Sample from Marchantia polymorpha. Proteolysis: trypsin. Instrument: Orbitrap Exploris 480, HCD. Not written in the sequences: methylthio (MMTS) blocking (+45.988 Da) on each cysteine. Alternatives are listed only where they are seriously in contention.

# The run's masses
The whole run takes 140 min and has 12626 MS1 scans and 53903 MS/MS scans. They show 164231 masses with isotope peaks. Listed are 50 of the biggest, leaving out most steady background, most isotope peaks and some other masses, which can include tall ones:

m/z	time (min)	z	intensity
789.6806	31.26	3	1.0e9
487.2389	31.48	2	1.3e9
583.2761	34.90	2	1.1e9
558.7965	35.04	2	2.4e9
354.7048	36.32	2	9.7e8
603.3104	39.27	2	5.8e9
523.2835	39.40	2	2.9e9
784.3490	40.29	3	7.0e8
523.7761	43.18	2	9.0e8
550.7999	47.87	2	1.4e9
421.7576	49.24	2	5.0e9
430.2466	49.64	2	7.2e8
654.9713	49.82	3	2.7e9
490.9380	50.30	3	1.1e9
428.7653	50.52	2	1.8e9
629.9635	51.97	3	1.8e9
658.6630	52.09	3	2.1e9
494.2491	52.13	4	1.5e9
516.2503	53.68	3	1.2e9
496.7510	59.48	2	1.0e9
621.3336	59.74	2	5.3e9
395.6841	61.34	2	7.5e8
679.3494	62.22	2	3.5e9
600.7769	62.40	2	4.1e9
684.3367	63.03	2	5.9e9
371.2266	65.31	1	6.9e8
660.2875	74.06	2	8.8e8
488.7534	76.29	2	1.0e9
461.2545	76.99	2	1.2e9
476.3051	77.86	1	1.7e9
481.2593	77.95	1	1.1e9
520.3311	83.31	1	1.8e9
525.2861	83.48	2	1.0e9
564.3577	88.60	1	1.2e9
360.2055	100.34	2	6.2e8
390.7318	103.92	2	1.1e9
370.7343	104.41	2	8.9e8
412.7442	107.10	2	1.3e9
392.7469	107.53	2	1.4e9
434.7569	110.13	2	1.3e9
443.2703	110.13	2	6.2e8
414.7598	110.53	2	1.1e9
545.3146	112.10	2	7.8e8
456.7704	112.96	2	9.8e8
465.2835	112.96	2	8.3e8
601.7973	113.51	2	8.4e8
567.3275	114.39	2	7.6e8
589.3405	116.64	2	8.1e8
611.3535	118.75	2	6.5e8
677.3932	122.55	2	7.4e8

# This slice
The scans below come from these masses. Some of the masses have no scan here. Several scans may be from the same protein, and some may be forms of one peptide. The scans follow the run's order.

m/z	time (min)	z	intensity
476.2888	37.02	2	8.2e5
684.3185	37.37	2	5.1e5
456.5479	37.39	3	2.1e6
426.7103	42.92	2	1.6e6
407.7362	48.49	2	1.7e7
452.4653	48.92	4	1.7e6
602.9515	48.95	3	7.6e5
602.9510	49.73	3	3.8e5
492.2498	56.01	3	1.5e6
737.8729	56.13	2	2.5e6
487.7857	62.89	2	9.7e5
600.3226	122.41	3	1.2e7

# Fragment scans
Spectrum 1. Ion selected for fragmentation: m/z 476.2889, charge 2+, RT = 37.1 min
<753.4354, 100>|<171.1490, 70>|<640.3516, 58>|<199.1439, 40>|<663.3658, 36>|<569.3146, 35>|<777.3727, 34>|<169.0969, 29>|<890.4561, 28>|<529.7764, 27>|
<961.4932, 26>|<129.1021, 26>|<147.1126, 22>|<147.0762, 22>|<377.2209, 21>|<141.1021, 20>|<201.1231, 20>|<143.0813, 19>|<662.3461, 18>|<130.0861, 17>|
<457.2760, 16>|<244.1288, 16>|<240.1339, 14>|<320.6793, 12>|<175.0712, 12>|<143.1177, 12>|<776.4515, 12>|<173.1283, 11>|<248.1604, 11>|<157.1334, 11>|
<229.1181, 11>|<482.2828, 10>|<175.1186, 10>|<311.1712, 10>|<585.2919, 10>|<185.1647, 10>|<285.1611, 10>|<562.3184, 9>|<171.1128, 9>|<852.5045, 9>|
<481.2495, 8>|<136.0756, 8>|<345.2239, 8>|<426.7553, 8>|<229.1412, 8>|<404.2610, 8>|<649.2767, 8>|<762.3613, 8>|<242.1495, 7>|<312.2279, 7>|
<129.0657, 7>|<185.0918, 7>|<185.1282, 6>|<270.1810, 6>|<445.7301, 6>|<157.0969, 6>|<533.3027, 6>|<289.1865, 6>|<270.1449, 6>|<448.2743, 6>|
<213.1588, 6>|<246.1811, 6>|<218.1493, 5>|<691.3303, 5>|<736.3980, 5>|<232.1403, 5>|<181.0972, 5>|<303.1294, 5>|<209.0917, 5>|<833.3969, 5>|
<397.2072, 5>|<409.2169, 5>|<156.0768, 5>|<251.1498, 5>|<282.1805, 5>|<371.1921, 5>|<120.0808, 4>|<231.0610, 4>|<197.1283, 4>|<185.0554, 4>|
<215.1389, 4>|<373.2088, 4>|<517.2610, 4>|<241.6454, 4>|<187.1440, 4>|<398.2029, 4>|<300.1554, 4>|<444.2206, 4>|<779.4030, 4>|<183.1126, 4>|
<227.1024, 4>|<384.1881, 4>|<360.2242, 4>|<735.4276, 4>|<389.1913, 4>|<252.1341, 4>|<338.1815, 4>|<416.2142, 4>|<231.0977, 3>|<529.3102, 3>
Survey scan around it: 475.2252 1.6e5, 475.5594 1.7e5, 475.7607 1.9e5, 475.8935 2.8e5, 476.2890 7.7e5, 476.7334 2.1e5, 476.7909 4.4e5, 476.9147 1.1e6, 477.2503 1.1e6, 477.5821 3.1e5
Fragment matches: y1 +R at 175.1186 | y2 +G at 232.1403 | y3 +L at 345.2239 | y4 +H at 482.2828 | y4++ at 241.6454 | y5 +S at 569.3146 | y5++ at 285.1611 | y6 +A at 640.3516 | y6++ at 320.6793 | y7 +L at 753.4354 | y7++ at 377.2209 | y8 +V at 852.5045 | y8++ at 426.7553 | b2 +VV at 199.1439 | b3 +L at 312.2279 | y7-H2O at 735.4276 | a2 at 171.1490 | int SHL at 338.1815 | int LASH at 409.2169
Possible sequences:
* VVLASHLGR (almost certain, 99%)

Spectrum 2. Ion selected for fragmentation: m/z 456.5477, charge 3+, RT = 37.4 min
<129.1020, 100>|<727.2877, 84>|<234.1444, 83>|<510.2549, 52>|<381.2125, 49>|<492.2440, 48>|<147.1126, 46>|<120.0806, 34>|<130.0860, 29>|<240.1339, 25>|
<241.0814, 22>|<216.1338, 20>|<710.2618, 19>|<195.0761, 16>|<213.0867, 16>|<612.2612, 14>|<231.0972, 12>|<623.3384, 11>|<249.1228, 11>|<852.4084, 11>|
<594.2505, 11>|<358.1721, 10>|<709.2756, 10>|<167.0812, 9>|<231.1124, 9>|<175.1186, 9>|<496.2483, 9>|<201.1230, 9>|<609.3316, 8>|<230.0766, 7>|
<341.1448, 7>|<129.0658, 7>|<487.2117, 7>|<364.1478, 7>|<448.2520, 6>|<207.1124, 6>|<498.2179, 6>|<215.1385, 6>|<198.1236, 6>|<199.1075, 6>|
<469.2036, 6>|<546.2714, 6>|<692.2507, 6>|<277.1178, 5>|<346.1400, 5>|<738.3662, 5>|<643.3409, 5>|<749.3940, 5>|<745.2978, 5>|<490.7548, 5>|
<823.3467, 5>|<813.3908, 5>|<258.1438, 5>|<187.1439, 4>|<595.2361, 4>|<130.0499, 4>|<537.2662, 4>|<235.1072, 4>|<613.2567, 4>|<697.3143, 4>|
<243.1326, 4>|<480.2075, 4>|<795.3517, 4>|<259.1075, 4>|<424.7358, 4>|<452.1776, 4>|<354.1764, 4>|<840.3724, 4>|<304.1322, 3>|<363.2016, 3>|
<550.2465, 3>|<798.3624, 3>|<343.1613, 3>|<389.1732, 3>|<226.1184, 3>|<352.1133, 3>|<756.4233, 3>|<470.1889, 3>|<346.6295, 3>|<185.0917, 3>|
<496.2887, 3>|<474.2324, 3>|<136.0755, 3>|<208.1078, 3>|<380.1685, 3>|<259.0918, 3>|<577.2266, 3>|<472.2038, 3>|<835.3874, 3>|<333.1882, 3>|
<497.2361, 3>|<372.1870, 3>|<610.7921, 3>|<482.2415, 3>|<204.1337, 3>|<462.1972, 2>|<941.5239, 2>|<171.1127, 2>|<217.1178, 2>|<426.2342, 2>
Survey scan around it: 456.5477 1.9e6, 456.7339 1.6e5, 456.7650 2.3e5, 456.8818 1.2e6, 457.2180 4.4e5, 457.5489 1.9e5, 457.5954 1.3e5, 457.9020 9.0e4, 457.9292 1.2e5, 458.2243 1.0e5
Fragment matches: y1 +K at 147.1126 | y2 +S at 234.1444 | y3 +F at 381.2125 | y4 +E at 510.2549 | y5 +L at 623.3384 | y6 +D at 738.3662 | y7 +N at 852.4084 | y8++ +K at 490.7548 | b2 +EE at 259.0918 | b6 at 745.2978 | y1-H2O at 129.1020 | y1-NH3 at 130.0860 | y2-H2O at 216.1338 | y2-NH3 at 217.1178 | y3-H2O at 363.2016 | y4-H2O at 492.2440 | y7-NH3 at 835.3874 | y8-NH3++ at 482.2415 | y9-H2O++ at 546.2714 | y10-H2O++ at 610.7921 | b2-H2O at 241.0814 | b4-H2O at 498.2179 | b5-H2O at 612.2612 | b6-H2O at 727.2877 | b6-H2O++ at 364.1478 | b7-H2O at 840.3724 | a2 at 231.0972 | int FS-CO at 207.1124 | int LE-CO at 215.1385 | int ND at 230.0766 | int FS at 235.1072 | int EK-H2O at 240.1339 | int LE at 243.1326 | int EF-CO at 249.1228 | int EK at 258.1438 | int EF-H2O at 259.1075 | int EF at 277.1178 | int NDL at 343.1613 | int EKN-H2O at 354.1764 | int KND at 358.1721 | int EKN at 372.1870 | int NDLE at 472.2038 | int EKND at 487.2117 | F immonium at 120.0806
Possible sequences:
* EEEKNDLEFSK (almost certain, 99%)

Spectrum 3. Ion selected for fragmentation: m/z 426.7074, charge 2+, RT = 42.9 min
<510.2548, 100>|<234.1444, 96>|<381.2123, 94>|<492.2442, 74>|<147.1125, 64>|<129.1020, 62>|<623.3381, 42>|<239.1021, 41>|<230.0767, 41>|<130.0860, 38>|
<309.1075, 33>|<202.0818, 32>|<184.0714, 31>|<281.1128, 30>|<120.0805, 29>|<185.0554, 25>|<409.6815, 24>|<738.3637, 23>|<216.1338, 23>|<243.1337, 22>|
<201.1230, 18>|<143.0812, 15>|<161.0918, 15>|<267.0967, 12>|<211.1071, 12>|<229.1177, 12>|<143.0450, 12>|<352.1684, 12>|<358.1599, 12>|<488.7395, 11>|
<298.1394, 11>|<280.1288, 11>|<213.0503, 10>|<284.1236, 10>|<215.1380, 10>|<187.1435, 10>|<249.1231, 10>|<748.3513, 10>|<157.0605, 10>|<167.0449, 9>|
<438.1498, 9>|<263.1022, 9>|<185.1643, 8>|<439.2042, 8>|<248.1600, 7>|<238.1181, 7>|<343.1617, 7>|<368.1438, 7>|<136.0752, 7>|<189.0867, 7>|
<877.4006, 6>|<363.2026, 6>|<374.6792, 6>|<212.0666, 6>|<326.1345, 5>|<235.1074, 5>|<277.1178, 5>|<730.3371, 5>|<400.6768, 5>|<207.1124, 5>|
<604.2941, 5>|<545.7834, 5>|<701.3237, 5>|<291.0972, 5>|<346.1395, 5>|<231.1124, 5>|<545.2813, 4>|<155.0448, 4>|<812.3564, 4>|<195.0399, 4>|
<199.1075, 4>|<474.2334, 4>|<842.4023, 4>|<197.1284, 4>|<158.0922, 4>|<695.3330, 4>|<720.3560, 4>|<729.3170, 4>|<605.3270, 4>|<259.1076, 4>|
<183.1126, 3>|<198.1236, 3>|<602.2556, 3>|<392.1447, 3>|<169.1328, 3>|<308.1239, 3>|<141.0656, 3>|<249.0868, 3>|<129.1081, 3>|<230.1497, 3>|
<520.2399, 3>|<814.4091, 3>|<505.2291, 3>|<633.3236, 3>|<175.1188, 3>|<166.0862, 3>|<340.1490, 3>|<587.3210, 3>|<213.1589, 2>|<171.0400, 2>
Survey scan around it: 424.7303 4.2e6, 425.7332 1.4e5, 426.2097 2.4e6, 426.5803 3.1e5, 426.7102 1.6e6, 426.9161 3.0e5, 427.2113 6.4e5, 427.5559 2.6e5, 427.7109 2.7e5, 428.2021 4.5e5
Against scan 2, the neutral mass is about 515.22 Da lighter. Recurring here: that scan's y1, y2, y3, y4, y5 and y6. Moved by the same mass: scan 2's b6 to 230.0767 (b2 here).
Fragment matches: y1 +K at 147.1125 | y2 +S at 234.1444 | y3 +F at 381.2123 | y4 +E at 510.2548 | y5 +L at 623.3381 | y6 +D at 738.3637 | b2 +ND at 230.0767 | b3 +L at 343.1617 | y1-H2O at 129.1020 | y1-NH3 at 130.0860 | y2-H2O at 216.1338 | y3-H2O at 363.2026 | y4-H2O at 492.2442 | y5-H2O at 605.3270 | y6-H2O at 720.3560 | b2-H2O at 212.0666 | b2-NH3 at 213.0503 | b3-NH3 at 326.1345 | a2 at 202.0818 | int DL-CO at 201.1230 | int FS-CO at 207.1124 | int LE-CO at 215.1380 | int DL at 229.1177 | int FS at 235.1074 | int LE at 243.1337 | int EF-CO at 249.1231 | int EF-H2O at 259.1076 | int EF at 277.1178 | int DLE-H2O at 340.1490 | int DLE at 358.1599 | int DLEF at 505.2291 | F immonium at 120.0805
Possible sequences:
* NDLEFSK (almost certain, 99%)

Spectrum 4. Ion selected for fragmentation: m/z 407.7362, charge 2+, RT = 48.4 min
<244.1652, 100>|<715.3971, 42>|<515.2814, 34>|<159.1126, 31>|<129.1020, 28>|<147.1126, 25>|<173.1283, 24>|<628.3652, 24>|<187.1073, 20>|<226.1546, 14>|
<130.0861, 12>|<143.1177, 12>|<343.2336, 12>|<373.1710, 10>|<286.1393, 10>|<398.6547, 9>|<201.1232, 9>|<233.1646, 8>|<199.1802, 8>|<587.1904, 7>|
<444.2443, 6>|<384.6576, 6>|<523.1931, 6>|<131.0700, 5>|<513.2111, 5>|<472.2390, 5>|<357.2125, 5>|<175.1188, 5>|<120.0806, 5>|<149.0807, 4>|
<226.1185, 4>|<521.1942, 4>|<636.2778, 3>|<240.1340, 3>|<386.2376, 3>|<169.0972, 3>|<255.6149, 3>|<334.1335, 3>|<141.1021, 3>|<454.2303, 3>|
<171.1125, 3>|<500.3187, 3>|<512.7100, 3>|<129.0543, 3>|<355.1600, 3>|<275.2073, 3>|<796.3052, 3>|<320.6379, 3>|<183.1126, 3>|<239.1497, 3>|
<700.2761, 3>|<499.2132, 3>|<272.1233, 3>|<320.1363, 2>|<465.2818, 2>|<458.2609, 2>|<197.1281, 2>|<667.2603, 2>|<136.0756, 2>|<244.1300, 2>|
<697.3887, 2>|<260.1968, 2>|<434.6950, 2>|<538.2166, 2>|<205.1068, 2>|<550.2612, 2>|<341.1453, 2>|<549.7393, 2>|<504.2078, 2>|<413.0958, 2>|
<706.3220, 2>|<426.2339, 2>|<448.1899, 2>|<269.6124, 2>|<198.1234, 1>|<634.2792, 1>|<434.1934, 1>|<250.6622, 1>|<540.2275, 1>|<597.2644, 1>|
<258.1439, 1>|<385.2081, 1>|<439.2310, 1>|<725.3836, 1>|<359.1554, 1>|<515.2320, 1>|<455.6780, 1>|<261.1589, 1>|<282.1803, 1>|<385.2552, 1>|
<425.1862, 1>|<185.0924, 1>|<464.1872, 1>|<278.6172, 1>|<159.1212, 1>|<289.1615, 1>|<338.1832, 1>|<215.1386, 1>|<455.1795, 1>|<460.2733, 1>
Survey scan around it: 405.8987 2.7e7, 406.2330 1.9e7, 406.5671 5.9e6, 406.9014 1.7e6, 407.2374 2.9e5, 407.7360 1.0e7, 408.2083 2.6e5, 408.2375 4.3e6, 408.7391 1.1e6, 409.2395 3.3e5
Fragment matches: y1 +K at 147.1126 | y2 +P at 244.1652 | y3 +V at 343.2336 | y4 +D at 458.2609 | y5 +G at 515.2814 | y5++ at 258.1439 | y6 +I at 628.3652 | y7 +S at 715.3971 | b2 +VS at 187.1073 | b4 +IG at 357.2125 | b5 +D at 472.2390 | y1-H2O at 129.1020 | y1-NH3 at 130.0861 | y2-H2O at 226.1546 | y7-H2O at 697.3887 | b2-H2O at 169.0972 | b3-H2O at 282.1803 | b5-H2O at 454.2303 | a2 at 159.1126 | a5 at 444.2443 | int IG-CO at 143.1177 | int IG at 171.1125 | int SI-CO at 173.1283 | int SI-H2O at 183.1126 | int VP at 197.1281 | int SI at 201.1232 | int GDV at 272.1233 | int IGD at 286.1393 | int SIGD at 373.1710 | int IGDV at 385.2081
Possible sequences:
* VSIGDVPK (almost certain, 99%)

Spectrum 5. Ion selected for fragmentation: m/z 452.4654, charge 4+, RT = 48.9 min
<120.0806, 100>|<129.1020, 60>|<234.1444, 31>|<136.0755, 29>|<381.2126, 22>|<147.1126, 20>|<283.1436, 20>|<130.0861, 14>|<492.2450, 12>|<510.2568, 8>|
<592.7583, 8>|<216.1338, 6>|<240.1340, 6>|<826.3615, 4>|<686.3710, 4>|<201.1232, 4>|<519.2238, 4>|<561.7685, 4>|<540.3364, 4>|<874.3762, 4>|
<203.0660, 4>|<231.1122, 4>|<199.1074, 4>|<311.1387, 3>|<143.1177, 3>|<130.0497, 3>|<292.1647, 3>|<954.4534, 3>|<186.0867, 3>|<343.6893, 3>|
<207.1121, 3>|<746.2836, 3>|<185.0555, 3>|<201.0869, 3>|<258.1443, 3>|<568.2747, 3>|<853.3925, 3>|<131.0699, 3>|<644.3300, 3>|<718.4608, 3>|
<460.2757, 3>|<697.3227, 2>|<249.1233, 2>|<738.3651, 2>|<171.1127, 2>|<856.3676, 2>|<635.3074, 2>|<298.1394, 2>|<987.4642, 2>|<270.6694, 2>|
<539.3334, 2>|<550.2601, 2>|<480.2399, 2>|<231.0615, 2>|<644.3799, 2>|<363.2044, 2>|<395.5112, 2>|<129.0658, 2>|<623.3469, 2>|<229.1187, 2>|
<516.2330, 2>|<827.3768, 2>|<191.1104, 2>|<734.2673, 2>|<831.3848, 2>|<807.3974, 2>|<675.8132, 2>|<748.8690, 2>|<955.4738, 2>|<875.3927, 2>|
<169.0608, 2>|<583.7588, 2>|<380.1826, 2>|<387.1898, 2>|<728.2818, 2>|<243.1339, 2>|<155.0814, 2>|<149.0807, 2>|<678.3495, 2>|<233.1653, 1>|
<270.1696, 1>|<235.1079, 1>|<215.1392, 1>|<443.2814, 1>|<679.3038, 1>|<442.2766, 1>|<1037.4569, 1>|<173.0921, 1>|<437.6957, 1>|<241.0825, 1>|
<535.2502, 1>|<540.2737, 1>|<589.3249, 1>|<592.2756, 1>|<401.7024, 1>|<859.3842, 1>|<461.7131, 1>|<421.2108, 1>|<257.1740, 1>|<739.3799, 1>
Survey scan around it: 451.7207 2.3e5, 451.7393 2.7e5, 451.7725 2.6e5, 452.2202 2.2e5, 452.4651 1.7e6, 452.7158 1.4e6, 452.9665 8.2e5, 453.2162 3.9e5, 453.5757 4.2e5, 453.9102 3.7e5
Against scan 2, the neutral mass is about 439.21 Da heavier. Shared peaks include scan 2's y1, y2, y3, y4, y5 and y6.
Fragment matches: y1 +K at 147.1126 | y2 +S at 234.1444 | y3 +F at 381.2126 | y3++ at 191.1104 | y4 +E at 510.2568 | y5 +L at 623.3469 | y6 +D at 738.3651 | y7 +N[+0.9840] at 853.3925 | b2 +FY at 311.1387 | b4 +KE at 568.2747 | b5 +E at 697.3227 | b6 +E at 826.3615 | b7 +K at 954.4534 | b8++ +N[+0.9840] at 535.2502 | b9++ +D at 592.7583 | b9+++ at 395.5112 | y1-H2O at 129.1020 | y1-NH3 at 130.0861 | y2-H2O at 216.1338 | y3-H2O at 363.2044 | y4-H2O at 492.2450 | y11-H2O++ at 675.8132 | b4-H2O at 550.2601 | b5-H2O at 679.3038 | b9-H2O++ at 583.7588 | a2 at 283.1436 | int DL-CO at 201.1232 | int N[+0.9840]D-CO at 203.0660 | int FS-CO at 207.1121 | int LE-CO at 215.1392 | int DL at 229.1187 | int N[+0.9840]D at 231.0615 | int FS at 235.1079 | int KE-H2O at 240.1340 | int LE at 243.1339 | int KE at 258.1443 | int YK at 292.1647 | int KEE at 387.1898 | int YKE at 421.2108 | int KEEE at 516.2330 | F immonium at 120.0806 | Y immonium at 136.0755
Possible sequences:
* FYKEEEKN[+0.9840]DLEFSK (almost certain, 99%)

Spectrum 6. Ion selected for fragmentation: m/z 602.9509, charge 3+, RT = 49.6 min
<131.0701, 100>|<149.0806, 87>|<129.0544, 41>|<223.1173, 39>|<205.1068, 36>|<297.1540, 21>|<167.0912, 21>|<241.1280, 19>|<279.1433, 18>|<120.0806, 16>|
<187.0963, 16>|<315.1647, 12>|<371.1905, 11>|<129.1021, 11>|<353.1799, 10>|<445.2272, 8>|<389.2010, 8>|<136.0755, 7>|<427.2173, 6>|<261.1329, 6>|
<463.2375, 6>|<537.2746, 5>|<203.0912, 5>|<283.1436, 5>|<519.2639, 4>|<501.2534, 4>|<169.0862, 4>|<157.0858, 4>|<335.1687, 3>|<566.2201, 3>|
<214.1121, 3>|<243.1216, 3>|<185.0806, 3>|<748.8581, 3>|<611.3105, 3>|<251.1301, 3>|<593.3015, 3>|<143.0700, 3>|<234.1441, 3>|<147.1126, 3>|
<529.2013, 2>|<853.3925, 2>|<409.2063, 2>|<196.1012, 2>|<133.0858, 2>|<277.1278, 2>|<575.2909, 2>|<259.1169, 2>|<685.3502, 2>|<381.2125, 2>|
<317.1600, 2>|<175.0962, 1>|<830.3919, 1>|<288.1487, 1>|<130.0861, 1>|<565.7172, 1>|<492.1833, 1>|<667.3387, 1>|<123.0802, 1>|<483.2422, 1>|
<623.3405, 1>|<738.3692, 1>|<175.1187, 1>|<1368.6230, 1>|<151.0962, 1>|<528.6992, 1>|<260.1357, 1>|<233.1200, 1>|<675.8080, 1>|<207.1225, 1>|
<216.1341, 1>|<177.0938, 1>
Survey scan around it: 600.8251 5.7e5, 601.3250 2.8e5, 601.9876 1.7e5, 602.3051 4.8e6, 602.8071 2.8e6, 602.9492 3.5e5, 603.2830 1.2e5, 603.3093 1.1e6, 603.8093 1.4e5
Same neutral mass as scan 5, in a different charge state. Shared peaks include scan 5's y1, y2, y3, y5, y6 and y7.
Fragment matches: y1 +K at 147.1126 | y2 +S at 234.1441 | y3 +F at 381.2125 | y5 +LE at 623.3405 | y6 +D at 738.3692 | y7 +N[+0.9840] at 853.3925 | y11 at 1368.6230 | y12++ +K at 748.8581 | y13++ +Y at 830.3919 | y1-H2O at 129.1021 | y1-NH3 at 130.0861 | y2-H2O at 216.1341 | y11-H2O++ at 675.8080 | a2 at 283.1436 | F immonium at 120.0806 | Y immonium at 136.0755
Possible sequences:
* FYKEEEKN[+0.9840]DLEFSK (highly likely, 90%)

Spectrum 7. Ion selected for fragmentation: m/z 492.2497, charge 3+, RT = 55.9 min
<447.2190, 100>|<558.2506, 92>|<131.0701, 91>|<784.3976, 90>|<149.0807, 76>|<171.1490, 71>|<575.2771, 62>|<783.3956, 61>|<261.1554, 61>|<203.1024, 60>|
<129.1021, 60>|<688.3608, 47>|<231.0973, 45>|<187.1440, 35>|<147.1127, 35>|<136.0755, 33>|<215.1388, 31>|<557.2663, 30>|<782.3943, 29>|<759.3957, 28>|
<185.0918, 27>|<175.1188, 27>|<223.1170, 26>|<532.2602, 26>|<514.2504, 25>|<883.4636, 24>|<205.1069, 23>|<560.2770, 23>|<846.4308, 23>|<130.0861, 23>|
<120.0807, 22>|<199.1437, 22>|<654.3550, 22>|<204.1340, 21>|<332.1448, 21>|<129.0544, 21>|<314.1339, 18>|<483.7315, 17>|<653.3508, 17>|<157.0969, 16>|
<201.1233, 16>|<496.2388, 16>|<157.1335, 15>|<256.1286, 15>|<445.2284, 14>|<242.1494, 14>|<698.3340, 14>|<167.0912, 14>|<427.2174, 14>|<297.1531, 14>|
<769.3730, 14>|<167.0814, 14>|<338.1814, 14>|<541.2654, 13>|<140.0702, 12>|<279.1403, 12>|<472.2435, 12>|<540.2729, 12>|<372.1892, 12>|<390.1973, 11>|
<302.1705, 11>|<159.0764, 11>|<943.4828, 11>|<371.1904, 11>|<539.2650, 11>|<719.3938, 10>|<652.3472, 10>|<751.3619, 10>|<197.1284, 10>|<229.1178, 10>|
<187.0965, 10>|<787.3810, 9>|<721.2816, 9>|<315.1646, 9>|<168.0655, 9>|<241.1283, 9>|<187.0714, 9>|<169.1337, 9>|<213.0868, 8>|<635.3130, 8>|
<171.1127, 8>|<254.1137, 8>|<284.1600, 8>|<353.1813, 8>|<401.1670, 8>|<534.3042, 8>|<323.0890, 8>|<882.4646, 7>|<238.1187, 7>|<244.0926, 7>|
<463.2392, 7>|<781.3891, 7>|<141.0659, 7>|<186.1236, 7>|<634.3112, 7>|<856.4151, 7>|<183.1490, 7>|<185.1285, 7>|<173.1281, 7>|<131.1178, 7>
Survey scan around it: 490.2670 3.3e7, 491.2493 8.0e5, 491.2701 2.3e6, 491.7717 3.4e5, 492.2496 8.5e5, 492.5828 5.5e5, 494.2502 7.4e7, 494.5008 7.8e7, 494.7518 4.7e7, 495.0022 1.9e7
Fragment matches: y1 +K at 147.1127 | y2 +G at 204.1340 | y3 +G at 261.1554 | y4 +E at 390.1973 | y5 +G at 447.2190 | y6 +Q at 575.2771 | y7 +L at 688.3608 | y8 +A at 759.3957 | y9 +S at 846.4308 | y10 +P at 943.4828 | y10++ at 472.2435 | b2 +TE at 231.0973 | b3 +T at 332.1448 | b4 +L at 445.2284 | b5 +S at 532.2602 | b8 +PSA at 787.3810 | y1-H2O at 129.1021 | y1-NH3 at 130.0861 | y2-H2O at 186.1236 | y4-H2O at 372.1892 | y6-H2O at 557.2663 | y6-NH3 at 558.2506 | y6-H2O++ at 279.1403 | y10-H2O++ at 463.2392 | b2-H2O at 213.0868 | b3-H2O at 314.1339 | b4-H2O at 427.2174 | b5-H2O at 514.2504 | b7-H2O at 698.3340 | b8-H2O at 769.3730 | a2 at 203.1024 | int PSA-H2O at 238.1187 | int GEG at 244.0926 | int PSA at 256.1286 | int TLS-H2O at 284.1600 | int TLS at 302.1705
Possible sequences:
* TETLSPSALQGEGGK (almost certain, 99%)

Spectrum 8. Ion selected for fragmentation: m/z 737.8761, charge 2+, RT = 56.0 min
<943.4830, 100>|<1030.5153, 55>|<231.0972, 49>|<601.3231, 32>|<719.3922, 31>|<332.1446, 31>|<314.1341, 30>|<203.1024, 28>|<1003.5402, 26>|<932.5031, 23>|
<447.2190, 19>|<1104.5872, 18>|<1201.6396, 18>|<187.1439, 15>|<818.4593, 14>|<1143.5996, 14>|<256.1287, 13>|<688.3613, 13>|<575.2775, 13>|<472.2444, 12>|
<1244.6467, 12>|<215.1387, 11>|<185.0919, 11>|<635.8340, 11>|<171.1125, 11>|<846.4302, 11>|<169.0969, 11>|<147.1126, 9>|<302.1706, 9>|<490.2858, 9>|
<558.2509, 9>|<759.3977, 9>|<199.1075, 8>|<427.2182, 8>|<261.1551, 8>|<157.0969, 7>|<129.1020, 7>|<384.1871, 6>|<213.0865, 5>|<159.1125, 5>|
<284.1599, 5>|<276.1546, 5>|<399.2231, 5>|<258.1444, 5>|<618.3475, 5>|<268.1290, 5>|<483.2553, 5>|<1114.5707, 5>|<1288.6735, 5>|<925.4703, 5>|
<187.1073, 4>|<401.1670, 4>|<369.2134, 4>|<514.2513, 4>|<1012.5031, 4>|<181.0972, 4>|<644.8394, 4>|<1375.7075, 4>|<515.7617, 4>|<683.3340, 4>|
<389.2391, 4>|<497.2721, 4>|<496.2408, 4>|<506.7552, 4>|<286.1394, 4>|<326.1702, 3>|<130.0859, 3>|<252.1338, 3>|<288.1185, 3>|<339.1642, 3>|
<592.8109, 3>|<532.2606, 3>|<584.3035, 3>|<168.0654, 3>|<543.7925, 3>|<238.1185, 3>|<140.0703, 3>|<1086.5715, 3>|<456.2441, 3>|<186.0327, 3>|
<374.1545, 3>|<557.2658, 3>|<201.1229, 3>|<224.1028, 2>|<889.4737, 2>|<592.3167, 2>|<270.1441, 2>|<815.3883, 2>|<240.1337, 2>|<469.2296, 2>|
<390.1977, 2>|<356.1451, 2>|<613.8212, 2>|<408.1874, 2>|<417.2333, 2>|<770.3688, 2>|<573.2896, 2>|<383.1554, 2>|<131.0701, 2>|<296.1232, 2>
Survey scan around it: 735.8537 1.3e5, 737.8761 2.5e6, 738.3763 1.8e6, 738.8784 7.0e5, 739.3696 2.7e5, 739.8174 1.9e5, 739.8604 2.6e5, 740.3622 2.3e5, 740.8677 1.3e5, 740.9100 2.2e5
Same neutral mass as scan 7, at another charge and at about the same time. The peaks in common include that scan's y4, y5, y6, y7, y8, y9, y10 and y10++.
Fragment matches: y1 +K at 147.1126 | y3 +GG at 261.1551 | y4 +E at 390.1977 | y5 +G at 447.2190 | y6 +Q at 575.2775 | y7 +L at 688.3613 | y8 +A at 759.3977 | y9 +S at 846.4302 | y10 +P at 943.4830 | y10++ at 472.2444 | y11 +S at 1030.5153 | y11++ at 515.7617 | y12 +L at 1143.5996 | y13 +T at 1244.6467 | b2 +TE at 231.0972 | b3 +T at 332.1446 | b5 +LS at 532.2606 | y1-H2O at 129.1020 | y1-NH3 at 130.0859 | y2-NH3 at 187.1073 | y6-H2O at 557.2658 | y6-NH3 at 558.2509 | y10-H2O at 925.4703 | y11-H2O at 1012.5031 | y11-H2O++ at 506.7552 | y13-H2O++ at 613.8212 | b2-H2O at 213.0865 | b3-H2O at 314.1341 | b4-H2O at 427.2182 | b5-H2O at 514.2513 | a2 at 203.1024 | int SP-CO at 157.0969 | int SP at 185.0919 | int TL-CO at 187.1439 | int LS at 201.1229 | int TL at 215.1387 | int PSA-H2O at 238.1185 | int PSA at 256.1287 | int TLS-H2O at 284.1599 | int TLS at 302.1706 | int PSAL at 369.2134 | int TLSP at 399.2231 | int PSALQ at 497.2721
Possible sequences:
* TETLSPSALQGEGGK (highly likely, 90%)
Likely interfering peptide: VSSPTANVTQTLEK [z=2] - y2 at 276.1546 | y3 at 389.2391 | y4 at 490.2858 | y5 at 618.3475 | y6 at 719.3922 | y7 at 818.4593 | y8 at 932.5031 | y9 at 1003.5402 | y10 at 1104.5872 | y11 at 1201.6396 | y12 at 1288.6735 | y13 at 1375.7075

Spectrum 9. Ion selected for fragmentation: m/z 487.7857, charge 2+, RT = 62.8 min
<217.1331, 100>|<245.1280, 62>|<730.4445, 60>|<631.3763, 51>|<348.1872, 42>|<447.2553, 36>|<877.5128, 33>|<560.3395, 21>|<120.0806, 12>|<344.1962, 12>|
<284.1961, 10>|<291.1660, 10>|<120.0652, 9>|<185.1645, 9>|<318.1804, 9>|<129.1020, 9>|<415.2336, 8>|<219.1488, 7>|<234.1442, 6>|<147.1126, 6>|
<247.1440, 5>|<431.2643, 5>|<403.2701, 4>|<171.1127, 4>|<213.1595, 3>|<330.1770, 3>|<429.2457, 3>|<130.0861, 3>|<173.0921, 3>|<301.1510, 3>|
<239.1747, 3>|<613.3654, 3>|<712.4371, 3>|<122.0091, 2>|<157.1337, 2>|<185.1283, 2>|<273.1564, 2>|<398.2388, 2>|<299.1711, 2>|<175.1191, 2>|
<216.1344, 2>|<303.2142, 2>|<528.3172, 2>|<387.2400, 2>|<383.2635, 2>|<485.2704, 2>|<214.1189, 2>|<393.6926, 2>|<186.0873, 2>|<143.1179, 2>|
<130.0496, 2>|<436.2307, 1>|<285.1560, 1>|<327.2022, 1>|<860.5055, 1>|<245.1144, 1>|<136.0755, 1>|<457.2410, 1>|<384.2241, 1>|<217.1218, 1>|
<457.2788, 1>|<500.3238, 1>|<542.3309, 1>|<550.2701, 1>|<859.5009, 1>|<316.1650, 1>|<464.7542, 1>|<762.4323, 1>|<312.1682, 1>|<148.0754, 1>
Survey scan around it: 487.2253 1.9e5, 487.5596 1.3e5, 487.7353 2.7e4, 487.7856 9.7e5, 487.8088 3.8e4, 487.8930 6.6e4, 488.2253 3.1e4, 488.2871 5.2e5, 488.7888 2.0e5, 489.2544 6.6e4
Fragment matches: y1 +K at 147.1126 | y2 +S at 234.1442 | y3 +G at 291.1660 | y4 +G at 348.1872 | y5 +V at 447.2553 | y6 +I at 560.3395 | y7 +A at 631.3763 | y8 +V at 730.4445 | y9 +F at 877.5128 | b2 +PF at 245.1280 | b3 +V at 344.1962 | b4 +A at 415.2336 | b5 +I at 528.3172 | y1-H2O at 129.1020 | y1-NH3 at 130.0861 | y2-H2O at 216.1344 | y3-H2O at 273.1564 | y4-H2O at 330.1770 | y5-H2O at 429.2457 | y6-H2O at 542.3309 | y7-H2O at 613.3654 | y8-H2O at 712.4371 | y9-H2O at 859.5009 | a2 at 217.1331 | a4 at 387.2400 | a5 at 500.3238 | int VA-CO at 143.1179 | int AI-CO at 157.1337 | int VA at 171.1127 | int AI at 185.1283 | int IV-CO at 185.1645 | int IV at 213.1595 | int VGG at 214.1189 | int FV-CO at 219.1488 | int FV at 247.1440 | int VAI at 284.1961 | int VGGS at 301.1510 | int FVA at 318.1804 | int IVGG at 327.2022 | int VAIV at 383.2635 | int FVAI at 431.2643 | F immonium at 120.0806
Possible sequences:
* PFVAIVGGSK (almost certain, 99%)

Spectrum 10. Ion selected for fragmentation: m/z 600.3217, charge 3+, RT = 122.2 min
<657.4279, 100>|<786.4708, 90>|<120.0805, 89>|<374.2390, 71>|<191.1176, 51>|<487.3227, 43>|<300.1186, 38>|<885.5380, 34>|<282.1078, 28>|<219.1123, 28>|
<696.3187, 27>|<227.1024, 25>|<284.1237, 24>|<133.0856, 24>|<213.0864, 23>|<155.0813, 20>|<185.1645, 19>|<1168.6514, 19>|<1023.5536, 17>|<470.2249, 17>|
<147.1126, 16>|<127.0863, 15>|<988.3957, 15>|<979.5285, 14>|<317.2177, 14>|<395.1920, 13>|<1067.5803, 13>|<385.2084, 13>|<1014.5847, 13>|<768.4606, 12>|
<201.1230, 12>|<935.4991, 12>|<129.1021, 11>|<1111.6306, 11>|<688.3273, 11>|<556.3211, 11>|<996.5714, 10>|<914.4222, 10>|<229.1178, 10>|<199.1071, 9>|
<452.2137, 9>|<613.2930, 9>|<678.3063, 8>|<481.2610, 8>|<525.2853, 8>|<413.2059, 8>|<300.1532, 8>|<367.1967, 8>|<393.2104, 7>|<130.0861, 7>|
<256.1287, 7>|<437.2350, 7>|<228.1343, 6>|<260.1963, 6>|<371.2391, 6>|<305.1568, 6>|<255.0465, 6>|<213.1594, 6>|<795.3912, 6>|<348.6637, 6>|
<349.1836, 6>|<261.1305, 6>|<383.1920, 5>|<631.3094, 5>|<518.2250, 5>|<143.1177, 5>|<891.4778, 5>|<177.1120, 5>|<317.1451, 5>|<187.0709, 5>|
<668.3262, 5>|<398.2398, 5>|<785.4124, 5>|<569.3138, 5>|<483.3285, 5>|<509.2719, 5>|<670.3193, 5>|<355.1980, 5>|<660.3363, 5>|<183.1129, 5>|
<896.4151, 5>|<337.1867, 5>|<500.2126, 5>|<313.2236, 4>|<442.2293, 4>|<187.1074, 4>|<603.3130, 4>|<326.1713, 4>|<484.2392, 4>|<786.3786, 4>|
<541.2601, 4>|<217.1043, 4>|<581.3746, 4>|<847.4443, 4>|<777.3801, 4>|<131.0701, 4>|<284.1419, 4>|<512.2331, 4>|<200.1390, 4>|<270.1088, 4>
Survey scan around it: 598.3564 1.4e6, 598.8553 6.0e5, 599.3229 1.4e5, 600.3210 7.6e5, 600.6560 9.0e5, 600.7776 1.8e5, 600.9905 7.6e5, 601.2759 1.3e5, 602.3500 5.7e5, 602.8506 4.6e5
Fragment matches: y1 +K at 147.1126 | y2 +L at 260.1963 | y3 +G at 317.2177 | y4 +G at 374.2390 | y5 +I at 487.3227 | y7 +GL at 657.4279 | y8 +E at 786.4708 | y9 +V at 885.5380 | y10 +E at 1014.5847 | y11 +P at 1111.6306 | y11++ at 556.3211 | y12 +G at 1168.6514 | b2 +FA at 219.1123 | b5 +PDS at 518.2250 | b6 +I at 631.3094 | b7 +G at 688.3273 | b9 +PE at 914.4222 | y1-H2O at 129.1021 | y1-NH3 at 130.0861 | y8-H2O at 768.4606 | y10-H2O at 996.5714 | b5-H2O at 500.2126 | b6-H2O at 613.2930 | b7-H2O at 670.3193 | b9-H2O at 896.4151 | a2 at 191.1176 | a6 at 603.3130 | a7 at 660.3363 | int GP-CO at 127.0863 | int GP at 155.0813 | int SI-H2O at 183.1129 | int EG at 187.0709 | int PE-CO at 199.1071 | int SI at 201.1230 | int PD at 213.0864 | int PE at 227.1024 | int IGG at 228.1343 | int EV at 229.1178 | int PDS-H2O at 282.1078 | int APD at 284.1237 | int PDS at 300.1186 | int EGL at 300.1532 | int PEV at 326.1713 | int SIGP at 355.1980 | int GPEV at 383.1920 | int PDSIG at 470.2249 | int PEVEG at 512.2331 | F immonium at 120.0805
Possible sequences:
* FAPDSIGPEVEGLIGGLK (almost certain, 99%)

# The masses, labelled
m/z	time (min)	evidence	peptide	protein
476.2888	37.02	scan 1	VVLASHLGR	Phosphoglycerate kinase (A0A176VXE6)
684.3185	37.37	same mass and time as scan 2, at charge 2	EEEKNDLEFSK	Phosphoglycerate kinase (A0A176VXE6)
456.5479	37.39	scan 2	EEEKNDLEFSK	Phosphoglycerate kinase (A0A176VXE6)
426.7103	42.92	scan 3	NDLEFSK	Phosphoglycerate kinase (A0A176VXE6)
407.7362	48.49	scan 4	VSIGDVPK	Phosphoglycerate kinase (A0A176VXE6)
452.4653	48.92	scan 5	FYKEEEKN[+0.9840]DLEFSK	Phosphoglycerate kinase (A0A176VXE6)
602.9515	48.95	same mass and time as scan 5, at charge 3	FYKEEEKN[+0.9840]DLEFSK	Phosphoglycerate kinase (A0A176VXE6)
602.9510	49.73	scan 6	FYKEEEKN[+0.9840]DLEFSK	Phosphoglycerate kinase (A0A176VXE6)
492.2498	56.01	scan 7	TETLSPSALQGEGGK	Phosphoglycerate kinase (A0A176VXE6)
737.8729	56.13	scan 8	TETLSPSALQGEGGK	Phosphoglycerate kinase (A0A176VXE6)
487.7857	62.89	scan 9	PFVAIVGGSK	Phosphoglycerate kinase (A0A176VXE6)
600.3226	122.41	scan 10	FAPDSIGPEVEGLIGGLK	Phosphoglycerate kinase (A0A176VXE6)

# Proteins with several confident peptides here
- Scans 1, 2, 3, 4, 5, 6, 7, 8, 9 and 10: 8 peptides of Phosphoglycerate kinase (AXG93_1543s1030, A0A176VXE6). These scans cover residues 72-86, 101-108, 155-163, 191-208, 220-233 and 290-299 of its 502 residues.